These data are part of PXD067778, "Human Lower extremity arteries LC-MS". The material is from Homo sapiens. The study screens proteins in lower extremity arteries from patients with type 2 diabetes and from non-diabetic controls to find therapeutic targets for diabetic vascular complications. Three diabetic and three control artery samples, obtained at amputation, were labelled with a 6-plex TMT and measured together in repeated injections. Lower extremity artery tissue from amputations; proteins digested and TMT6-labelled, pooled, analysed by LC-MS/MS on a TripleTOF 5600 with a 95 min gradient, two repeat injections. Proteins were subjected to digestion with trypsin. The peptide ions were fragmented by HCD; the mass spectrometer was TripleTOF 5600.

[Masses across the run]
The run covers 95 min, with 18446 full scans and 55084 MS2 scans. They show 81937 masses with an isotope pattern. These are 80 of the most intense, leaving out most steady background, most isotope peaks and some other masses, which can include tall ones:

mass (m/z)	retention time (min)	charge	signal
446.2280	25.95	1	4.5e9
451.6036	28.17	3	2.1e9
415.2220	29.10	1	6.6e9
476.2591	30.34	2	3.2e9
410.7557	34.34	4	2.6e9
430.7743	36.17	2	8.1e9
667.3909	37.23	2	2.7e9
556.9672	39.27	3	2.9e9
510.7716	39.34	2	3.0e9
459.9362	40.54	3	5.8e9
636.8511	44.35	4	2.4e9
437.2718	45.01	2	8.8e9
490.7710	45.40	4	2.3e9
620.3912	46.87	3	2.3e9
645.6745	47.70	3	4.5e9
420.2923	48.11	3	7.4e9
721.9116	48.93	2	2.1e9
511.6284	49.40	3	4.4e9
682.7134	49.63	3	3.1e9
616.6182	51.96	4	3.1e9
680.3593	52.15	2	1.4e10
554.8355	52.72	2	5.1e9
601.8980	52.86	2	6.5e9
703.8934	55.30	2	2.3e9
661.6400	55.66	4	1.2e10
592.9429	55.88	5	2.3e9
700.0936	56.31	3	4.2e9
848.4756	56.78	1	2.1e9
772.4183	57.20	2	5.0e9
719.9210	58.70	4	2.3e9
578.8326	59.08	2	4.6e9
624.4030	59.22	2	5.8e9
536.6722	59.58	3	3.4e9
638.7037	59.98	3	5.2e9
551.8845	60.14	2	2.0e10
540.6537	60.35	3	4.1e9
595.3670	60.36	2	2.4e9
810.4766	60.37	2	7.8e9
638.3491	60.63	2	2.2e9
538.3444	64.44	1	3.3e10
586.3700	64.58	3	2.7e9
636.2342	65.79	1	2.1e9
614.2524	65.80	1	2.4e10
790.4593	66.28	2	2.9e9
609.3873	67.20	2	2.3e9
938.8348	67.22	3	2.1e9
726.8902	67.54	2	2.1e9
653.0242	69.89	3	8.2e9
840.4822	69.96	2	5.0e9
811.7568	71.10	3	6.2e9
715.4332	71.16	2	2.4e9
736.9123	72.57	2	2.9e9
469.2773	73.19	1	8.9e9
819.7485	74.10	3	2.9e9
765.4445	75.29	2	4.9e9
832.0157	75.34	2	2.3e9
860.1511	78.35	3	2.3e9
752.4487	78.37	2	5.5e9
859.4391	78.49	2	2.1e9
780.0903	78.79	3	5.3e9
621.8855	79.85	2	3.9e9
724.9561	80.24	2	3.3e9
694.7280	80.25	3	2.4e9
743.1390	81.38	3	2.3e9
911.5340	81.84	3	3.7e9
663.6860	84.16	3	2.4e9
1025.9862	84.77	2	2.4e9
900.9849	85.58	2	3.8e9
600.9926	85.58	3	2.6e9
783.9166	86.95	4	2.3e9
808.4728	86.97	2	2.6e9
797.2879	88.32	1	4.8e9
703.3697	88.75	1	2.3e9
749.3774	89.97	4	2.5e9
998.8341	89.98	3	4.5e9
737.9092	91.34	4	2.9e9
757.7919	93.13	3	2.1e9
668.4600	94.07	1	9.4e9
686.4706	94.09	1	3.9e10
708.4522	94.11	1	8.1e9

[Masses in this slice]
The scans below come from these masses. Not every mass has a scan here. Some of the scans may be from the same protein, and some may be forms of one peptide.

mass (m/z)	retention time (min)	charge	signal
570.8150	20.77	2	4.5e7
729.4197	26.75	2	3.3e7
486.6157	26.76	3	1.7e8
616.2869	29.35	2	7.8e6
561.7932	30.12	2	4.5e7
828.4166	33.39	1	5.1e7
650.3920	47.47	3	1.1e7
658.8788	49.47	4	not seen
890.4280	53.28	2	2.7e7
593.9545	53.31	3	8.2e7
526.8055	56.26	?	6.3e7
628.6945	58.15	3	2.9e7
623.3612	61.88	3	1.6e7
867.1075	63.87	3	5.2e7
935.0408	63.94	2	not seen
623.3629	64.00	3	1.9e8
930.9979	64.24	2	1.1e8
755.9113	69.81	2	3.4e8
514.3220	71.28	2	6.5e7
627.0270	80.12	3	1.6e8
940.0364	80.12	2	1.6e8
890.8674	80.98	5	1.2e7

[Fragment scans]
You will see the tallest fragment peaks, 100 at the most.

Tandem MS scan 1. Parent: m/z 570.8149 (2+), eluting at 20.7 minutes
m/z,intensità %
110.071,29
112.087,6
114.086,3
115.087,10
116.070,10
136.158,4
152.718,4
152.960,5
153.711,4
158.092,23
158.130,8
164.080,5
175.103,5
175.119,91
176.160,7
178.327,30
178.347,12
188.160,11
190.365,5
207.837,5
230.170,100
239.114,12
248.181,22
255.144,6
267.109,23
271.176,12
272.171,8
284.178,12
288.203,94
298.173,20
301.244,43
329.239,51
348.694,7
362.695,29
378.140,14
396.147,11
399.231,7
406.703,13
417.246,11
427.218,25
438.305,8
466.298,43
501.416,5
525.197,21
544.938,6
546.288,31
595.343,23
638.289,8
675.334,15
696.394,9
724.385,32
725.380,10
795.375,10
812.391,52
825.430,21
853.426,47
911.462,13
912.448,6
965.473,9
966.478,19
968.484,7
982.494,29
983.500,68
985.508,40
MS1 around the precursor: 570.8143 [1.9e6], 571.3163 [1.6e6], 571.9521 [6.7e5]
First choice: (+229.16)-VHEEEIR, 99%
Assigned peaks:
* 175.119 = y1
* 288.203 = y2
* 417.246 = y3
* 546.288 = y4
* 675.334 = y5
* 812.391 = y6
* 406.703 = y6++
* 329.239 = b1
* 466.298 = b2
* 595.343 = b3
* 724.385 = b4
* 362.695 = b4++
* 853.426 = b5
* 427.218 = b5++
* 158.092 = y1-NH3
* 271.176 = y2-NH3
* 399.231 = y3-H2O
* 301.244 = a1
* 438.305 = a2
* 825.430 = a5
* 239.114 = int HE-CO
* 267.109 = int HE
* 525.197 = int HEEE
* 110.071 = imm(H)
* 112.087 = imm(R-NH3)
* 230.170 = cleaved tag

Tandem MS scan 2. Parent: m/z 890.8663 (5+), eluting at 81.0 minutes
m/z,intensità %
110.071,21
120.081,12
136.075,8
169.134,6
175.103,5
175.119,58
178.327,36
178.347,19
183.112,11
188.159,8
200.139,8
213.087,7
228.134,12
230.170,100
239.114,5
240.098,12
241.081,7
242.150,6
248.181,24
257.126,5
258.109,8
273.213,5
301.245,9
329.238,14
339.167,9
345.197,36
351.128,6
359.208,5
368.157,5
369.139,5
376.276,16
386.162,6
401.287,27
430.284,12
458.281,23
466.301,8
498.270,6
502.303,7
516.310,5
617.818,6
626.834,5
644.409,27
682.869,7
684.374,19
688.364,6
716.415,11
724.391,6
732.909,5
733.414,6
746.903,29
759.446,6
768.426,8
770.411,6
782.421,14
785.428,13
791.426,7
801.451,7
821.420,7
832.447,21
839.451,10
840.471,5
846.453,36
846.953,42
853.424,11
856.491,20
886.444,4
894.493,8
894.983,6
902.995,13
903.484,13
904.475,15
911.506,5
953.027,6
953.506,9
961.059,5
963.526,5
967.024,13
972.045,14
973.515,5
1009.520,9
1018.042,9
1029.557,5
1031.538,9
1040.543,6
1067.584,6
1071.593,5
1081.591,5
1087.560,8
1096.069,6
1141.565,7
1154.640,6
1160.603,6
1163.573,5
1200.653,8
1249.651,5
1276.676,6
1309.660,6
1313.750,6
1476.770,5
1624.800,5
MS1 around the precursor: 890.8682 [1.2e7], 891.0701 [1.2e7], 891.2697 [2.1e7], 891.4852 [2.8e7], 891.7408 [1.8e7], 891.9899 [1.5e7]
Compared with scan 1, the neutral mass is about 3309.68 Da heavier. Recurring here: that scan's b1, b2, b4, b5 and y1.
First choice: (+229.16)-VHEEEIRELQAQLQEQQVQVEMDMSK(+229.16)PDLTAALR, 99%
Assigned peaks:
* 175.119 = y1
* 430.284 = y4
* 644.409 = y6
* 759.446 = y7
* 856.491 = y8
* 716.415 = y11++
* 839.451 = y13++
* 953.506 = y15++
* 329.238 = b1
* 466.301 = b2
* 724.391 = b4
* 853.424 = b5
* 682.869 = b9++
* 746.903 = b10++
* 498.270 = b10+++
* 782.421 = b11++
* 846.453 = b12++
* 902.995 = b13++
* 967.024 = b14++
* 1031.538 = b15++
* 617.818 = b8-NH3++
* 894.493 = b13-NH3++
* 301.245 = a1
* 110.071 = imm(H)
* 230.170 = cleaved tag
* 846.953 = b12++ isotope

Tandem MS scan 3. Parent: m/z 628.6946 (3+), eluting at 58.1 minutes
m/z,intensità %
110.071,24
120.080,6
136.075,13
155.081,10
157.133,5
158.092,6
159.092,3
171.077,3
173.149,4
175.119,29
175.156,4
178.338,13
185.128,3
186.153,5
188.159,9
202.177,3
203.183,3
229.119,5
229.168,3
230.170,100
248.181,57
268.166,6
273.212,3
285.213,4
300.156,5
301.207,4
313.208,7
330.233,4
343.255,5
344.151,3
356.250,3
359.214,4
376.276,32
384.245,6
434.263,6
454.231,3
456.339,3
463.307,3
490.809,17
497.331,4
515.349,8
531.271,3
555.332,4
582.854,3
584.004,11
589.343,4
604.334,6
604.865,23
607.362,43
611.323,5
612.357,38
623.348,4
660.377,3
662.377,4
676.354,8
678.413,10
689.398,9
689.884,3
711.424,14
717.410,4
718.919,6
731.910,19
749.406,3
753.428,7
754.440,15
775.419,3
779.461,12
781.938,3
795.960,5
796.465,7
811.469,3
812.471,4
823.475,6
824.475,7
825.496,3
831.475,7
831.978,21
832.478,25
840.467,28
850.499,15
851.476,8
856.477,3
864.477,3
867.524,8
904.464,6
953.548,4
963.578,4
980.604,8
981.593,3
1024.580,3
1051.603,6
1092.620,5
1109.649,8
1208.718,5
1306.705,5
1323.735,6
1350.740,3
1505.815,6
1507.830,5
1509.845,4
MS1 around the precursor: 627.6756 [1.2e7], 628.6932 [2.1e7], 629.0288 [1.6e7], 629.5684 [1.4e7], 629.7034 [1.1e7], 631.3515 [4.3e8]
First choice: (+229.16)-M(+15.99)ALDVEIATYRK(+229.16), 99%
Assigned peaks:
* 376.276 = y1
* 867.524 = y5
* 434.263 = y5++
* 980.604 = y6
* 490.809 = y6++
* 1109.649 = y7
* 555.332 = y7++
* 1208.718 = y8
* 604.865 = y8++
* 1323.735 = y9
* 662.377 = y9++
* 718.919 = y10++
* 754.440 = y11++
* 676.354 = b4
* 775.419 = b5
* 904.464 = b6
* 515.349 = y2-NH3
* 678.413 = y3-NH3
* 779.461 = y4-NH3
* 850.499 = y5-NH3
* 963.578 = y6-NH3
* 1092.620 = y7-NH3
* 1306.705 = y9-NH3
* 384.245 = b2-CH4SO
* 497.331 = b3-CH4SO
* 612.357 = b4-CH4SO
* 711.424 = b5-CH4SO
* 840.467 = b6-CH4SO
* 953.548 = b7-CH4SO
* 607.362 = prec-CH4SO+++
* 300.156 = int ALD
* 136.075 = imm(Y)
* 230.170 = cleaved tag

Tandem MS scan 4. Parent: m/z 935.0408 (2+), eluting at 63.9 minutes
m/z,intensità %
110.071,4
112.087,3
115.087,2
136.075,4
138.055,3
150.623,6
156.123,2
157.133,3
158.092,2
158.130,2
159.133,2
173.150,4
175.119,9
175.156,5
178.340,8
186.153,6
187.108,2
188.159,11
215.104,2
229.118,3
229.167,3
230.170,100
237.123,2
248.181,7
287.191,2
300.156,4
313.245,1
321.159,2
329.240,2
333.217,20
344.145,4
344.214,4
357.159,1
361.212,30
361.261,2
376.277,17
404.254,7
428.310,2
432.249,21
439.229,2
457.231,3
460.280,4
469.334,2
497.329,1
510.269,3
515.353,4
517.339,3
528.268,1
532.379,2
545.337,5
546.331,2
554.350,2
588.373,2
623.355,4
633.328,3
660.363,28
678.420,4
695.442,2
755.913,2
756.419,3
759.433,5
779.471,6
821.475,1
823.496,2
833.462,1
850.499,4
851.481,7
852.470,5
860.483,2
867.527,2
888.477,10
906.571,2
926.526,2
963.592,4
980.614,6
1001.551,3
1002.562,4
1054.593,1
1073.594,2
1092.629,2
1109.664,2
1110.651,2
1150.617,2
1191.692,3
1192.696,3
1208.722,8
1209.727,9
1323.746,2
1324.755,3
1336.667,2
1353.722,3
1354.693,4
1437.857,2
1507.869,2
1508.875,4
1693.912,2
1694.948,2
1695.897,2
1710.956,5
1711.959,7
First choice: (+229.16)-MALDVEIATYRK(+229.16) selected as M+1, 99%
Assigned peaks:
* 376.277 = y1
* 532.379 = y2
* 695.442 = y3
* 867.527 = y5
* 980.614 = y6
* 1109.664 = y7
* 1208.722 = y8
* 1323.746 = y9
* 1507.869 = y11
* 361.212 = b1
* 432.249 = b2
* 545.337 = b3
* 660.363 = b4
* 759.433 = b5
* 888.477 = b6
* 1001.551 = b7
* 515.353 = y2-NH3
* 678.420 = y3-NH3
* 779.471 = y4-NH3
* 850.499 = y5-NH3
* 963.592 = y6-NH3
* 1092.629 = y7-NH3
* 546.331 = y7-H2O++
* 1191.692 = y8-NH3
* 1054.593 = b8-H2O
* 333.217 = a1
* 404.254 = a2
* 517.339 = a3
* 860.483 = a6
* 300.156 = int ALD
* 344.145 = int DVE
* 457.231 = int LDVE
* 112.087 = imm(R-NH3)
* 136.075 = imm(Y)
* 230.170 = cleaved tag
* 1002.562 = b7 isotope
* 1192.696 = y8-NH3 isotope
* 1209.727 = y8 isotope
* 1324.755 = y9 isotope
* 1508.875 = y11 isotope

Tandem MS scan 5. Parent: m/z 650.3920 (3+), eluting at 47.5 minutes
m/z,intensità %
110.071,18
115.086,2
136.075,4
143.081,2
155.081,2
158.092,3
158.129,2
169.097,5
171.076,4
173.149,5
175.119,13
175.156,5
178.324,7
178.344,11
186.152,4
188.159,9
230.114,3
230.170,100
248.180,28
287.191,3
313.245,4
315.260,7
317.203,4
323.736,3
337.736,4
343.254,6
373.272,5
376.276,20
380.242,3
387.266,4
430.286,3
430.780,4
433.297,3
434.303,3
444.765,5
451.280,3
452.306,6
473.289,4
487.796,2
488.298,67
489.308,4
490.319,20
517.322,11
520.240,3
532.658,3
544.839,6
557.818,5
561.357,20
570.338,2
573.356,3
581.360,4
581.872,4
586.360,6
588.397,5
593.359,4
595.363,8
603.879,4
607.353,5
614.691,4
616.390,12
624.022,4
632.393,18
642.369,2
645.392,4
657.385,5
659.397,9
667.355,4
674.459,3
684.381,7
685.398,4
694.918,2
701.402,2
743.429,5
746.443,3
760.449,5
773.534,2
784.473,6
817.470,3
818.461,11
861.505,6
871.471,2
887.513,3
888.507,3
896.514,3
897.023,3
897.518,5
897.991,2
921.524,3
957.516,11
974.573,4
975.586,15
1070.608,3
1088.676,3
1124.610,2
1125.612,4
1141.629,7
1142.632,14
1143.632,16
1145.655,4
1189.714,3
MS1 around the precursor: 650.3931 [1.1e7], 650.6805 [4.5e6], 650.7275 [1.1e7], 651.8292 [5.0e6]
First choice: (+229.16)-SK(+229.16)VSDLTQAANK(+229.16), 99%
Assigned peaks:
* 376.276 = y1
* 490.319 = y2
* 561.357 = y3
* 632.393 = y4
* 760.449 = y5
* 861.505 = y6
* 974.573 = y7
* 487.796 = y7++
* 317.203 = b1
* 674.459 = b2
* 337.736 = b2++
* 773.534 = b3
* 387.266 = b3++
* 430.780 = b4++
* 975.586 = b5
* 488.298 = b5++
* 1088.676 = b6
* 544.839 = b6++
* 1189.714 = b7
* 595.363 = b7++
* 659.397 = b8++
* 694.918 = b9++
* 473.289 = y2-NH3
* 743.429 = y5-NH3
* 586.360 = b7-H2O++
* 230.170 = cleaved tag
Likely interfering peptide: (+229.16)-ISSVPAINNR/2 at m/z 650.38, with y1 175.119, b2 430.286, b3 517.322, b4 616.390, y6 684.381, b6 784.473, y9 957.516

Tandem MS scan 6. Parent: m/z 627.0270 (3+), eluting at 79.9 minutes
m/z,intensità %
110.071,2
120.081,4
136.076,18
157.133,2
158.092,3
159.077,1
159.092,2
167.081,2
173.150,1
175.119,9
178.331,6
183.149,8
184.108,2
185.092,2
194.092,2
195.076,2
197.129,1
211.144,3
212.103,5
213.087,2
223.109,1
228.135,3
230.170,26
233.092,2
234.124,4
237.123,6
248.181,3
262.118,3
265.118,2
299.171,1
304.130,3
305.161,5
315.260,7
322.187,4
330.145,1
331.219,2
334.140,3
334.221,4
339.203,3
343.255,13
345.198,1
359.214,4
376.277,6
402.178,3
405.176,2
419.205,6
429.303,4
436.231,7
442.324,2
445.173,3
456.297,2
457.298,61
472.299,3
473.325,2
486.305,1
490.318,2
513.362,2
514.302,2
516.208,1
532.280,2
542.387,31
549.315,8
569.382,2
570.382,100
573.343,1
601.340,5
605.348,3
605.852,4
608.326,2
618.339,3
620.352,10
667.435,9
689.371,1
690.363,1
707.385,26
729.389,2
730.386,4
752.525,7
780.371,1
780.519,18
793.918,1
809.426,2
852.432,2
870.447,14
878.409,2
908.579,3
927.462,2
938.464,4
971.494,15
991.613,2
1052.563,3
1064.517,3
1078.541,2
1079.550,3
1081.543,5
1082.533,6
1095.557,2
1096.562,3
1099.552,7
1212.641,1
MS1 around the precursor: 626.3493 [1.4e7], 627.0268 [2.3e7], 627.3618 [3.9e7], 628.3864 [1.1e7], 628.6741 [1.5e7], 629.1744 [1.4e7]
First choice: (+229.16)-INLPIQTYSALNFR, 99%
Assigned peaks:
* 175.119 = y1
* 322.187 = y2
* 436.231 = y3
* 549.315 = y4
* 620.352 = y5
* 707.385 = y6
* 870.447 = y7
* 971.494 = y8
* 1099.552 = y9
* 1212.641 = y10
* 343.255 = b1
* 457.298 = b2
* 570.382 = b3
* 667.435 = b4
* 780.519 = b5
* 908.579 = b6
* 158.092 = y1-NH3
* 305.161 = y2-NH3
* 419.205 = y3-NH3
* 689.371 = y6-H2O
* 690.363 = y6-NH3
* 852.432 = y7-H2O
* 1081.543 = y9-H2O
* 1082.533 = y9-NH3
* 991.613 = b7-H2O
* 315.260 = a1
* 429.303 = a2
* 542.387 = a3
* 752.525 = a5
* 159.077 = int SA
* 183.149 = int LP-CO
* 211.144 = int LP
* 228.135 = int NL
* 234.124 = int NF-CO
* 237.123 = int TY-CO
* 262.118 = int NF
* 265.118 = int TY
* 299.171 = int ALN
* 339.203 = int PIQ
* 120.081 = imm(F)
* 136.076 = imm(Y)
* 230.170 = cleaved tag

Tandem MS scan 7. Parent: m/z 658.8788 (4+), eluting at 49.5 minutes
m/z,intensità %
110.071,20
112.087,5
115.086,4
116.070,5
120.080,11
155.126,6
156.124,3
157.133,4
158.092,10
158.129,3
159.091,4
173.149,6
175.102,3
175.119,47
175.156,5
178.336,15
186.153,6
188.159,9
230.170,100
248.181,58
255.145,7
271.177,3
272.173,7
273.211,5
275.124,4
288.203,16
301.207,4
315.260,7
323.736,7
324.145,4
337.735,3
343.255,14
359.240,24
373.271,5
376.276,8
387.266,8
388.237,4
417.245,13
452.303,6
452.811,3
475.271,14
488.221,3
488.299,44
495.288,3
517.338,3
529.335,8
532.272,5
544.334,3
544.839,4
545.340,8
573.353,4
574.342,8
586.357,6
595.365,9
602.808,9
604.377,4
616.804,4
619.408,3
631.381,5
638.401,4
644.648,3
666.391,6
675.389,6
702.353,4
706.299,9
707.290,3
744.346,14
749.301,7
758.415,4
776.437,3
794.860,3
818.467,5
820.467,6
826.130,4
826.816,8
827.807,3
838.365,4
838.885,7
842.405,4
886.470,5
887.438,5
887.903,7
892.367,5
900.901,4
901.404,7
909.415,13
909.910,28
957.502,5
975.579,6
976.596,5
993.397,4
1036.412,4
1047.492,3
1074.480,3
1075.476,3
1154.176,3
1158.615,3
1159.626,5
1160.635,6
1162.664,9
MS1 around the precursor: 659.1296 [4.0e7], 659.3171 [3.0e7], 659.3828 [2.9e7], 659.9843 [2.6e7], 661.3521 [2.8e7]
Relative to scan 5, this peptide measures about 683.33 Da heavier. Shared peaks include that scan's b2++, b3++, b5, b5++, b6++ and b7++.
First choice: (+229.16)-SK(+229.16)VSDLTQAANK(+229.16)NNDALR, 99%
Assigned peaks:
* 175.119 = y1
* 288.203 = y2
* 359.240 = y3
* 702.353 = y6
* 337.735 = b2++
* 387.266 = b3++
* 975.579 = b5
* 488.299 = b5++
* 544.839 = b6++
* 595.365 = b7++
* 158.092 = y1-NH3
* 271.177 = y2-NH3
* 820.467 = y13-H2O++
* 586.357 = b7-H2O++
* 112.087 = imm(R-NH3)
* 230.170 = cleaved tag

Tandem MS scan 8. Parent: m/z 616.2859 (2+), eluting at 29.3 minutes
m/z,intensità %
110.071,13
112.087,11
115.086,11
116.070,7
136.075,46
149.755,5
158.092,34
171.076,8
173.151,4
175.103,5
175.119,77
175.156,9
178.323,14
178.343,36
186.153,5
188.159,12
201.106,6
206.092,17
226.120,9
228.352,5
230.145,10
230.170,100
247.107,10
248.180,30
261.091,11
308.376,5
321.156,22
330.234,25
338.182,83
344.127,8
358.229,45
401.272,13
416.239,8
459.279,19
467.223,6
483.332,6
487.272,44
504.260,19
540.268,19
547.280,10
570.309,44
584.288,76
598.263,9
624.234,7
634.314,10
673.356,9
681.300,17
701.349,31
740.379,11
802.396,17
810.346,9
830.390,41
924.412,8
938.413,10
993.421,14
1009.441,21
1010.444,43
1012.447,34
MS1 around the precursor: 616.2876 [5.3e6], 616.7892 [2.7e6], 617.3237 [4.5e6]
First choice: (+229.16)-QEM(+15.99)MEYR, 95%
Assigned peaks:
* 175.119 = y1
* 338.182 = y2
* 467.223 = y3
* 598.263 = y4
* 358.229 = b1
* 487.272 = b2
* 634.314 = b3
* 158.092 = y1-NH3
* 321.156 = y2-NH3
* 681.300 = y5-CH4SO
* 810.346 = y6-CH4SO
* 570.309 = b3-CH4SO
* 701.349 = b4-CH4SO
* 830.390 = b5-CH4SO
* 330.234 = a1
* 459.279 = a2
* 584.288 = prec-CH4SO++
* 112.087 = imm(R-NH3)
* 136.075 = imm(Y)
* 230.170 = cleaved tag

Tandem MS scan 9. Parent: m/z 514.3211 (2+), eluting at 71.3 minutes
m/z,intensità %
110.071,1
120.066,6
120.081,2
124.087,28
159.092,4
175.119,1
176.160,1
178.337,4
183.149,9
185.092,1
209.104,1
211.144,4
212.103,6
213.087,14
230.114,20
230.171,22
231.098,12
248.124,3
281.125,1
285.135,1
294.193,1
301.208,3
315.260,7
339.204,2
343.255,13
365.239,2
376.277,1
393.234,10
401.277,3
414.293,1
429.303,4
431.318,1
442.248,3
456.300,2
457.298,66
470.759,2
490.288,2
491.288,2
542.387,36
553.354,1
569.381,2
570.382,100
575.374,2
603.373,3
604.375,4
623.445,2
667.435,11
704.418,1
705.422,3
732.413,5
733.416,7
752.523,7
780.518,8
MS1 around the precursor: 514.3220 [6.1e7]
Against scan 6, this peptide measures about 851.43 Da lighter. Recurring here: scan 6's b1, b2, b3, b4 and b5. Moved by the same mass: scan 6's y8 to 120.066 (y1 here), y9 to 248.124 (y2 here).
First choice: (+229.16)-INLPIQT, 98%
Assigned peaks:
* 120.066 = y1
* 248.124 = y2
* 343.255 = b1
* 457.298 = b2
* 570.382 = b3
* 667.435 = b4
* 780.518 = b5
* 230.114 = y2-H2O
* 231.098 = y2-NH3
* 553.354 = b3-NH3
* 315.260 = a1
* 429.303 = a2
* 542.387 = a3
* 752.523 = a5
* 183.149 = int LP-CO
* 211.144 = int LP
* 339.204 = int PIQ
* 230.171 = cleaved tag

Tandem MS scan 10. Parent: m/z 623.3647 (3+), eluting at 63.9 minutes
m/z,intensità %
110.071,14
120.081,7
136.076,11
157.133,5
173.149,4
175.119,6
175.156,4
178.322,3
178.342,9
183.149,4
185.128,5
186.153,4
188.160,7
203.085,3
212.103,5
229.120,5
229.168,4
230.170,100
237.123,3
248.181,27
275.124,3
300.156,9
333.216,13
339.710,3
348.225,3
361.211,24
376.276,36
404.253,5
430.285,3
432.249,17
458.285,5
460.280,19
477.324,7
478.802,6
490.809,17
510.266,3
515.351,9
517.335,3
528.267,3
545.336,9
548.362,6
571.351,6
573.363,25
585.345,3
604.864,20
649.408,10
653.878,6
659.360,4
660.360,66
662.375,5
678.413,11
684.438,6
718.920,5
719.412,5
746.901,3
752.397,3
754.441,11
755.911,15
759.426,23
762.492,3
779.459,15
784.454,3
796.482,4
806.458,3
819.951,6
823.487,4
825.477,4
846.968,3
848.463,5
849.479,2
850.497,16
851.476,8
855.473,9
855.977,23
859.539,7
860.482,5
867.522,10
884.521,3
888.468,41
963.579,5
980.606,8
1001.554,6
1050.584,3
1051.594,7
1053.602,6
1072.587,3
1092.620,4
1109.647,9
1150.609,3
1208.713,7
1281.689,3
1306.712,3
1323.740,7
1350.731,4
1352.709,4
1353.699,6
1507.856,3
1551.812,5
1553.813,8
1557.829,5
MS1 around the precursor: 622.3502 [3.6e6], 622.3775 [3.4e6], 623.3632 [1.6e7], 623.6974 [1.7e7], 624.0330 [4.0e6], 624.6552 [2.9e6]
Against scan 3, this peptide measures about 15.99 Da lighter. The peaks in common include that scan's y6++, y7, y8, y8++, y9, y9++, y10++ and y11++. Moved by the same mass: scan 3's b4 to 660.360, b5 to 759.426, b6 to 888.468.
First choice: (+229.16)-MALDVEIATYRK(+229.16), 99%
Assigned peaks:
* 376.276 = y1
* 348.225 = y3++
* 796.482 = y4
* 867.522 = y5
* 980.606 = y6
* 490.809 = y6++
* 1109.647 = y7
* 1208.713 = y8
* 604.864 = y8++
* 1323.740 = y9
* 662.375 = y9++
* 718.920 = y10++
* 1507.856 = y11
* 754.441 = y11++
* 361.211 = b1
* 432.249 = b2
* 545.336 = b3
* 660.360 = b4
* 759.426 = b5
* 888.468 = b6
* 1001.554 = b7
* 1072.587 = b8
* 746.901 = b11++
* 515.351 = y2-NH3
* 678.413 = y3-NH3
* 339.710 = y3-NH3++
* 779.459 = y4-NH3
* 850.497 = y5-NH3
* 963.579 = y6-NH3
* 1092.620 = y7-NH3
* 1306.712 = y9-NH3
* 333.216 = a1
* 404.253 = a2
* 517.335 = a3
* 157.133 = int AL-CO
* 185.128 = int AL
* 229.120 = int LD
* 300.156 = int ALD
* 136.076 = imm(Y)
* 230.170 = cleaved tag

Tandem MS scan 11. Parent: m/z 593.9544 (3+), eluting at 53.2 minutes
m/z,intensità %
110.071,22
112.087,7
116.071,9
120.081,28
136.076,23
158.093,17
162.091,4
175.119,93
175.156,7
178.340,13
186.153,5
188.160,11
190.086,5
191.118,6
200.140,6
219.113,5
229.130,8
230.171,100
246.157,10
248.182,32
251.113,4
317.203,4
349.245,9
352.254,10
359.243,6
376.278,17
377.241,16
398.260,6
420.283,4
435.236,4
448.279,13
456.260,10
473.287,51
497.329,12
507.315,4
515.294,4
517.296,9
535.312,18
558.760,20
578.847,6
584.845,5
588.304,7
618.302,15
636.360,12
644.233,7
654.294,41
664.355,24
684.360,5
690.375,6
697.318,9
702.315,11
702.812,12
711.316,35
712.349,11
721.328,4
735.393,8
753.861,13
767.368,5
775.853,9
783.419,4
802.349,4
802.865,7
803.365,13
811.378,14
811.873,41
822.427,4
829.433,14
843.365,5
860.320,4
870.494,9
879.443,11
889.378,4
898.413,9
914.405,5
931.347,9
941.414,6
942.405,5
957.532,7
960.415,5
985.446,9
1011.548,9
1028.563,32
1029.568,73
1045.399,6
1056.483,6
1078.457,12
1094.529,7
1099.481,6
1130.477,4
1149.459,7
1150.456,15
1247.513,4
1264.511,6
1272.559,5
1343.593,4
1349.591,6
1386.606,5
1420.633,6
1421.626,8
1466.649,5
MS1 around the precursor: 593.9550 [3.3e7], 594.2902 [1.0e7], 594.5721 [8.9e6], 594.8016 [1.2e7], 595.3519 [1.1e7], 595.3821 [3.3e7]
First choice: (+229.16)-FASEASGYQDNIAR plus a sodium ion in place of a proton (+21.982 Da), site not determined, 90%
Assigned peaks:
* 175.119 = y1
* 246.157 = y2
* 359.243 = y3
* 473.287 = y4
* 558.760 = y10++
* 702.315 = y13++
* 377.241 = b1
* 448.279 = b2
* 535.312 = b3
* 664.355 = b4
* 735.393 = b5
* 822.427 = b6
* 879.443 = b7
* 1421.626 = b11
* 158.093 = y1-NH3
* 229.130 = y2-NH3
* 456.260 = y4-NH3
* 721.328 = y6-NH3
* 941.414 = y8-NH3
* 1099.481 = y10-NH3
* 1386.606 = y13-NH3
* 517.296 = b3-H2O
* 349.245 = a1
* 420.283 = a2
* 507.315 = a3
* 636.360 = a4
* 112.087 = imm(R-NH3)
* 120.081 = imm(F)
* 136.076 = imm(Y)
* 230.171 = cleaved tag
* 702.812 = y13++ isotope

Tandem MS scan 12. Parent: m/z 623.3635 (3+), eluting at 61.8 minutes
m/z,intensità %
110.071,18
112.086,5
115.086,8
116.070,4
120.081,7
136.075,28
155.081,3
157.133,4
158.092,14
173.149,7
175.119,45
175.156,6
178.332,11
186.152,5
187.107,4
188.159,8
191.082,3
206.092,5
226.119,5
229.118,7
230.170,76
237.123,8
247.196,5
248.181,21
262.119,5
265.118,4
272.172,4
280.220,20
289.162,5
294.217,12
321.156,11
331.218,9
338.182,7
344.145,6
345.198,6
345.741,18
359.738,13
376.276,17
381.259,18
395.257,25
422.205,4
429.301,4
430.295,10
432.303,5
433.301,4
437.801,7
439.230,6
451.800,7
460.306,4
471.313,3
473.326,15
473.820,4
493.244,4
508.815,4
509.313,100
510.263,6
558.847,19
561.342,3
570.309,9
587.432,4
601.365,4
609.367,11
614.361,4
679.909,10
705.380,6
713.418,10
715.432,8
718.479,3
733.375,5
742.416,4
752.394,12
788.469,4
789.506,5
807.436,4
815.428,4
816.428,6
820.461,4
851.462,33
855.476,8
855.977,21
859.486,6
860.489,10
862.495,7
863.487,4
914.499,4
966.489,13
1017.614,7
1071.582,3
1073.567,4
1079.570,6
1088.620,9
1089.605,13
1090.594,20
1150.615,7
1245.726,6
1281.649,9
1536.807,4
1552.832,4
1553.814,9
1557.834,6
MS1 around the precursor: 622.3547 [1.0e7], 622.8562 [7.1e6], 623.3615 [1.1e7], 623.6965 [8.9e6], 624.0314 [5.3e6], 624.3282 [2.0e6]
First choice: (+229.16)-K(+229.16)MALDVEIATYR, 99%
Assigned peaks:
* 175.119 = y1
* 338.182 = y2
* 439.230 = y3
* 510.263 = y4
* 752.394 = y6
* 851.462 = y7
* 966.489 = y8
* 1079.570 = y9
* 1150.615 = y10
* 1281.649 = y11
* 587.432 = b1
* 294.217 = b1++
* 359.738 = b2++
* 789.506 = b3
* 395.257 = b3++
* 451.800 = b4++
* 1017.614 = b5
* 509.313 = b5++
* 558.847 = b6++
* 1245.726 = b7
* 679.909 = b8++
* 715.432 = b9++
* 158.092 = y1-NH3
* 321.156 = y2-NH3
* 422.205 = y3-NH3
* 493.244 = y4-NH3
* 614.361 = b7-H2O++
* 229.118 = int LD
* 237.123 = int TY-CO
* 265.118 = int TY
* 344.145 = int DVE
* 112.086 = imm(R-NH3)
* 136.075 = imm(Y)
* 230.170 = cleaved tag

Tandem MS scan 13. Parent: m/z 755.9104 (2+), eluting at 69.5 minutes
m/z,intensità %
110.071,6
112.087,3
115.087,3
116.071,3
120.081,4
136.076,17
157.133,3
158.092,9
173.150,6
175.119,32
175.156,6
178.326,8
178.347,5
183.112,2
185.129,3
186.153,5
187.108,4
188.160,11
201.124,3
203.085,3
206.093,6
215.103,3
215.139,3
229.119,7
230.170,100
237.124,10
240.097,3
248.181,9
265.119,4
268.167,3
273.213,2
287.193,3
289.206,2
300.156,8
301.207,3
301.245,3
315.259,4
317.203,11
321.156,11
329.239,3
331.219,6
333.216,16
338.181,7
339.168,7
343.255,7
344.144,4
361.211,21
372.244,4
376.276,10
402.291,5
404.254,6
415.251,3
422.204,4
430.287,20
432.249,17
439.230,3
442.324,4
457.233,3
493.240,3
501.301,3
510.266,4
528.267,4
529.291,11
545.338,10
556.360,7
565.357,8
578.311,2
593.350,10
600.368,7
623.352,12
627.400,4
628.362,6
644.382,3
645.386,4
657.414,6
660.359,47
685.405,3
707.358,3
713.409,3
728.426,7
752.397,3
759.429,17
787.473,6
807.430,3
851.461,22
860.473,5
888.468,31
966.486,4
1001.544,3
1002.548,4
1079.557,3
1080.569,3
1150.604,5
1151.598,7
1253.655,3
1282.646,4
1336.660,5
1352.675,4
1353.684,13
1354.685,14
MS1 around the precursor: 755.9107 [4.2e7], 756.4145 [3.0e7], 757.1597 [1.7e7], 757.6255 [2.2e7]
Relative to scan 12, the neutral mass is about 357.26 Da lighter. Shared peaks include that scan's y1, y2, y3, y4, y6, y7, y8 and y10. Moved by the same mass: scan 12's b3 to 432.249 (b2 here), b5 to 660.359 (b4 here), b7 to 888.468 (b6 here).
First choice: (+229.16)-MALDVEIATYR, 99%
Assigned peaks:
* 175.119 = y1
* 338.181 = y2
* 439.230 = y3
* 510.266 = y4
* 623.352 = y5
* 752.397 = y6
* 851.461 = y7
* 966.486 = y8
* 1150.604 = y10
* 361.211 = b1
* 432.249 = b2
* 545.338 = b3
* 660.359 = b4
* 759.429 = b5
* 888.468 = b6
* 1001.544 = b7
* 158.092 = y1-NH3
* 321.156 = y2-NH3
* 422.204 = y3-NH3
* 493.240 = y4-NH3
* 333.216 = a1
* 404.254 = a2
* 860.473 = a6
* 300.156 = int ALD
* 344.144 = int DVE
* 457.233 = int LDVE
* 112.087 = imm(R-NH3)
* 136.076 = imm(Y)
* 230.170 = cleaved tag
* 1002.548 = b7 isotope

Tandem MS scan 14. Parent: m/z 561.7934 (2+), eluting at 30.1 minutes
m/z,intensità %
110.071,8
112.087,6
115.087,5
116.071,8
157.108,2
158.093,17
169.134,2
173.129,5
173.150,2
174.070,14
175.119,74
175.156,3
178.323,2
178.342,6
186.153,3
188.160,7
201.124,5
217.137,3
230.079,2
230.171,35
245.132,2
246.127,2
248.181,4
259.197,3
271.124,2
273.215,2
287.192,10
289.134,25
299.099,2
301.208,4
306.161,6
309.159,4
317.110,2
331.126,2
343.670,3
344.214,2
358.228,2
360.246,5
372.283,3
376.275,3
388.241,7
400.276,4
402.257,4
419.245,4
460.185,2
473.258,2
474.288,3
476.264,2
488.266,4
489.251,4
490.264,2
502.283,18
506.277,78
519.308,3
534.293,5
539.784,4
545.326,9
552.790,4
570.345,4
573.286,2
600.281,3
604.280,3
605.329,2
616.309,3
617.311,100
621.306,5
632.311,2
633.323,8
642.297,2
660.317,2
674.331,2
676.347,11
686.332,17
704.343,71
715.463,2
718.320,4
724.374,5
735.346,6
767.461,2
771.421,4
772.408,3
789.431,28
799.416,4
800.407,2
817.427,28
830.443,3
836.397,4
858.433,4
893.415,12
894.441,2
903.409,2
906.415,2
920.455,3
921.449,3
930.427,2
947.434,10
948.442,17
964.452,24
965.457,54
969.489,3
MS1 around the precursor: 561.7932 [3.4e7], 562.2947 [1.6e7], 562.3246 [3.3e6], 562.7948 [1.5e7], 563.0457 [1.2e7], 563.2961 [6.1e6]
First choice: (+229.16)-GTNDSLMR, 99%
Assigned peaks:
* 175.119 = y1
* 306.161 = y2
* 419.245 = y3
* 506.277 = y4
* 621.306 = y5
* 735.346 = y6
* 836.397 = y7
* 287.192 = b1
* 388.241 = b2
* 502.283 = b3
* 617.311 = b4
* 704.343 = b5
* 817.427 = b6
* 157.108 = y1-H2O
* 158.093 = y1-NH3
* 289.134 = y2-NH3
* 488.266 = y4-H2O
* 489.251 = y4-NH3
* 245.132 = y4-NH3++
* 604.280 = y5-NH3
* 718.320 = y6-NH3
* 600.281 = b4-NH3
* 686.332 = b5-H2O
* 799.416 = b6-H2O
* 800.407 = b6-NH3
* 259.197 = a1
* 360.246 = a2
* 474.288 = a3
* 676.347 = a5
* 789.431 = a6
* 552.790 = prec-H2O++
* 173.129 = int SL-CO
* 201.124 = int SL
* 230.079 = int ND
* 299.099 = int NDS-H2O
* 317.110 = int NDS
* 331.126 = int TND
* 112.087 = imm(R-NH3)
* 230.171 = cleaved tag

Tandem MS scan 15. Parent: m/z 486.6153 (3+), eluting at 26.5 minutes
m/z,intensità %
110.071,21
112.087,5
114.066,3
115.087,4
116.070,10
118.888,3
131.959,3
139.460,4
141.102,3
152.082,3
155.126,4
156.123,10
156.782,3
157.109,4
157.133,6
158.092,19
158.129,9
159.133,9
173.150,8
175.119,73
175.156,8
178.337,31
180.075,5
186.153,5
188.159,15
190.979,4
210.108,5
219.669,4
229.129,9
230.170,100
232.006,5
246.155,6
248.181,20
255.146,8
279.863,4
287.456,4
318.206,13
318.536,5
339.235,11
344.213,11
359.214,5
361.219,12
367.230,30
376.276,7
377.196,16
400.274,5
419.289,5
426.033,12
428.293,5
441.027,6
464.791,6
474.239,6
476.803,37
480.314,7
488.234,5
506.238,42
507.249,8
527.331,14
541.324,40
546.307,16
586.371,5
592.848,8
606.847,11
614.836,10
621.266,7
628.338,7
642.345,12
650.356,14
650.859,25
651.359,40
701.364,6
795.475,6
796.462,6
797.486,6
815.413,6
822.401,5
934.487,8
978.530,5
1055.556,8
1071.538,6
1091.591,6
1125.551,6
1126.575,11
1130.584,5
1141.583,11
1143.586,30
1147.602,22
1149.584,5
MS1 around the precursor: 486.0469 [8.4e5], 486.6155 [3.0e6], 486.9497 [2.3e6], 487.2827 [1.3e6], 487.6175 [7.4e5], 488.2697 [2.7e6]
First choice: (+229.16)-HLK(+229.16)DEMAR, 99%
Assigned peaks:
* 175.119 = y1
* 246.155 = y2
* 377.196 = y3
* 506.238 = y4
* 621.266 = y5
* 978.530 = y6
* 546.307 = y7++
* 367.230 = b1
* 480.314 = b2
* 419.289 = b3++
* 476.803 = b4++
* 541.324 = b5++
* 606.847 = b6++
* 157.109 = y1-H2O
* 158.092 = y1-NH3
* 229.129 = y2-NH3
* 488.234 = y4-H2O
* 339.235 = a1
* 110.071 = imm(H)
* 112.087 = imm(R-NH3)
* 230.170 = cleaved tag

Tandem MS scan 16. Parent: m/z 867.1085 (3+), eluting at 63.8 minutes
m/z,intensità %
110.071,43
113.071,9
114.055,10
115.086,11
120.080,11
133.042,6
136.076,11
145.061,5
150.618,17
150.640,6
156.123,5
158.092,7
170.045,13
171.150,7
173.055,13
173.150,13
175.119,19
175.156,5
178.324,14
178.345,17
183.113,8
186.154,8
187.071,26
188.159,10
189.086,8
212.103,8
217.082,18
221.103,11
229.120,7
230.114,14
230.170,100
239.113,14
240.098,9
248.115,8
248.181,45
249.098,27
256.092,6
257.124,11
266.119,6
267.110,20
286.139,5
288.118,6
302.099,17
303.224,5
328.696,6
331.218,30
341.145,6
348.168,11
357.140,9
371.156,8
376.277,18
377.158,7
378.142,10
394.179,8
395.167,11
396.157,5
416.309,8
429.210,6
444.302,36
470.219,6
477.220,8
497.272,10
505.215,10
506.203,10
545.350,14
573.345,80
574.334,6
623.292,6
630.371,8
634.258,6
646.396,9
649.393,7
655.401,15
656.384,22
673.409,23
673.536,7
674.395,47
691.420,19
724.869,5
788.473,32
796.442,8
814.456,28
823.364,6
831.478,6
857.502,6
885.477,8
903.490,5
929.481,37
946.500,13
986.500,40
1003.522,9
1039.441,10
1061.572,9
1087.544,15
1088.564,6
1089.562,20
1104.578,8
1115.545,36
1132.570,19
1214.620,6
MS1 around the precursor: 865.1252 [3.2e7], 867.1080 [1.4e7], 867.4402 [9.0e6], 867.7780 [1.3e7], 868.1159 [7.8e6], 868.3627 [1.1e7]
First choice: (+229.16)-TIETR(+0.98)DGEVVSEATQQQHEVL, 40%; another sequence or form, 60%
Assigned peaks:
* 497.272 = y4
* 331.218 = b1
* 444.302 = b2
* 573.345 = b3
* 674.395 = b4
* 831.478 = b5
* 946.500 = b6
* 1003.522 = b7
* 1132.570 = b8
* 656.384 = b4-H2O
* 814.456 = b5-NH3
* 929.481 = b6-NH3
* 986.500 = b7-NH3
* 1115.545 = b8-NH3
* 1214.620 = b9-NH3
* 303.224 = a1
* 416.309 = a2
* 545.350 = a3
* 646.396 = a4
* 1104.578 = a8
* 286.139 = int GEV
* 288.118 = int SEA
* 302.099 = int DGE
* 377.158 = int QHE-H2O
* 395.167 = int QHE
* 429.210 = int ATQQ
* 110.071 = imm(H)
* 230.170 = cleaved tag

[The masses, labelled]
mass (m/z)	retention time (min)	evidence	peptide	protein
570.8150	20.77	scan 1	(+229.16)-VHEEEIR	DES
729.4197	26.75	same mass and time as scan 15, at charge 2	(+229.16)-HLK(+229.16)DEMAR	DES
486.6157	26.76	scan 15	(+229.16)-HLK(+229.16)DEMAR	DES
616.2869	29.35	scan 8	(+229.16)-QEM(+15.99)MEYR	DES
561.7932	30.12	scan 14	(+229.16)-GTNDSLMR	DES
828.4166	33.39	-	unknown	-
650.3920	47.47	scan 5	(+229.16)-SK(+229.16)VSDLTQAANK(+229.16)	DES
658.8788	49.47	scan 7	(+229.16)-SK(+229.16)VSDLTQAANK(+229.16)NNDALR	DES
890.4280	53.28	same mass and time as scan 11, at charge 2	(+229.16)-FASEASGYQDNIAR + a sodium ion in place of a proton (+21.982 Da) (site open)	DES
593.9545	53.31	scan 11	(+229.16)-FASEASGYQDNIAR and a sodium ion in place of a proton (+21.982 Da), position not fixed by the fragments	DES
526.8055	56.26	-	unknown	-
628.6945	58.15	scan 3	(+229.16)-M(+15.99)ALDVEIATYRK(+229.16)	DES
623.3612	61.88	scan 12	(+229.16)-K(+229.16)MALDVEIATYR	DES
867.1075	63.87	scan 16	(+229.16)-TIETR(+0.98)DGEVVSEATQQQHEVL (only a guess)	DES, if the peptide is right
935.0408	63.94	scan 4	(+229.16)-MALDVEIATYRK(+229.16) selected as M+1	DES
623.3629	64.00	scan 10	(+229.16)-MALDVEIATYRK(+229.16)	DES
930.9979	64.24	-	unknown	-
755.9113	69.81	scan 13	(+229.16)-MALDVEIATYR	DES
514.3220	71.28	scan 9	(+229.16)-INLPIQT	DES
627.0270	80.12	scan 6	(+229.16)-INLPIQTYSALNFR	DES
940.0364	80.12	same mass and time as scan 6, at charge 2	(+229.16)-INLPIQTYSALNFR	DES
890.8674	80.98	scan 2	(+229.16)-VHEEEIRELQAQLQEQQVQVEMDMSK(+229.16)PDLTAALR	DES

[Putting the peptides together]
- Scans 1, 2, 3, 4, 5, 6, 7, 8, 9, 10, 11, 12, 13, 14 and 15: 13 peptides of Desmin (DES, P17661). These scans cover residues 242-275, 298-315, 319-325, 340-347, 356-369, 376-383, 395-407 and 416-429 of its 470 residues. Scan 16 may belong here too.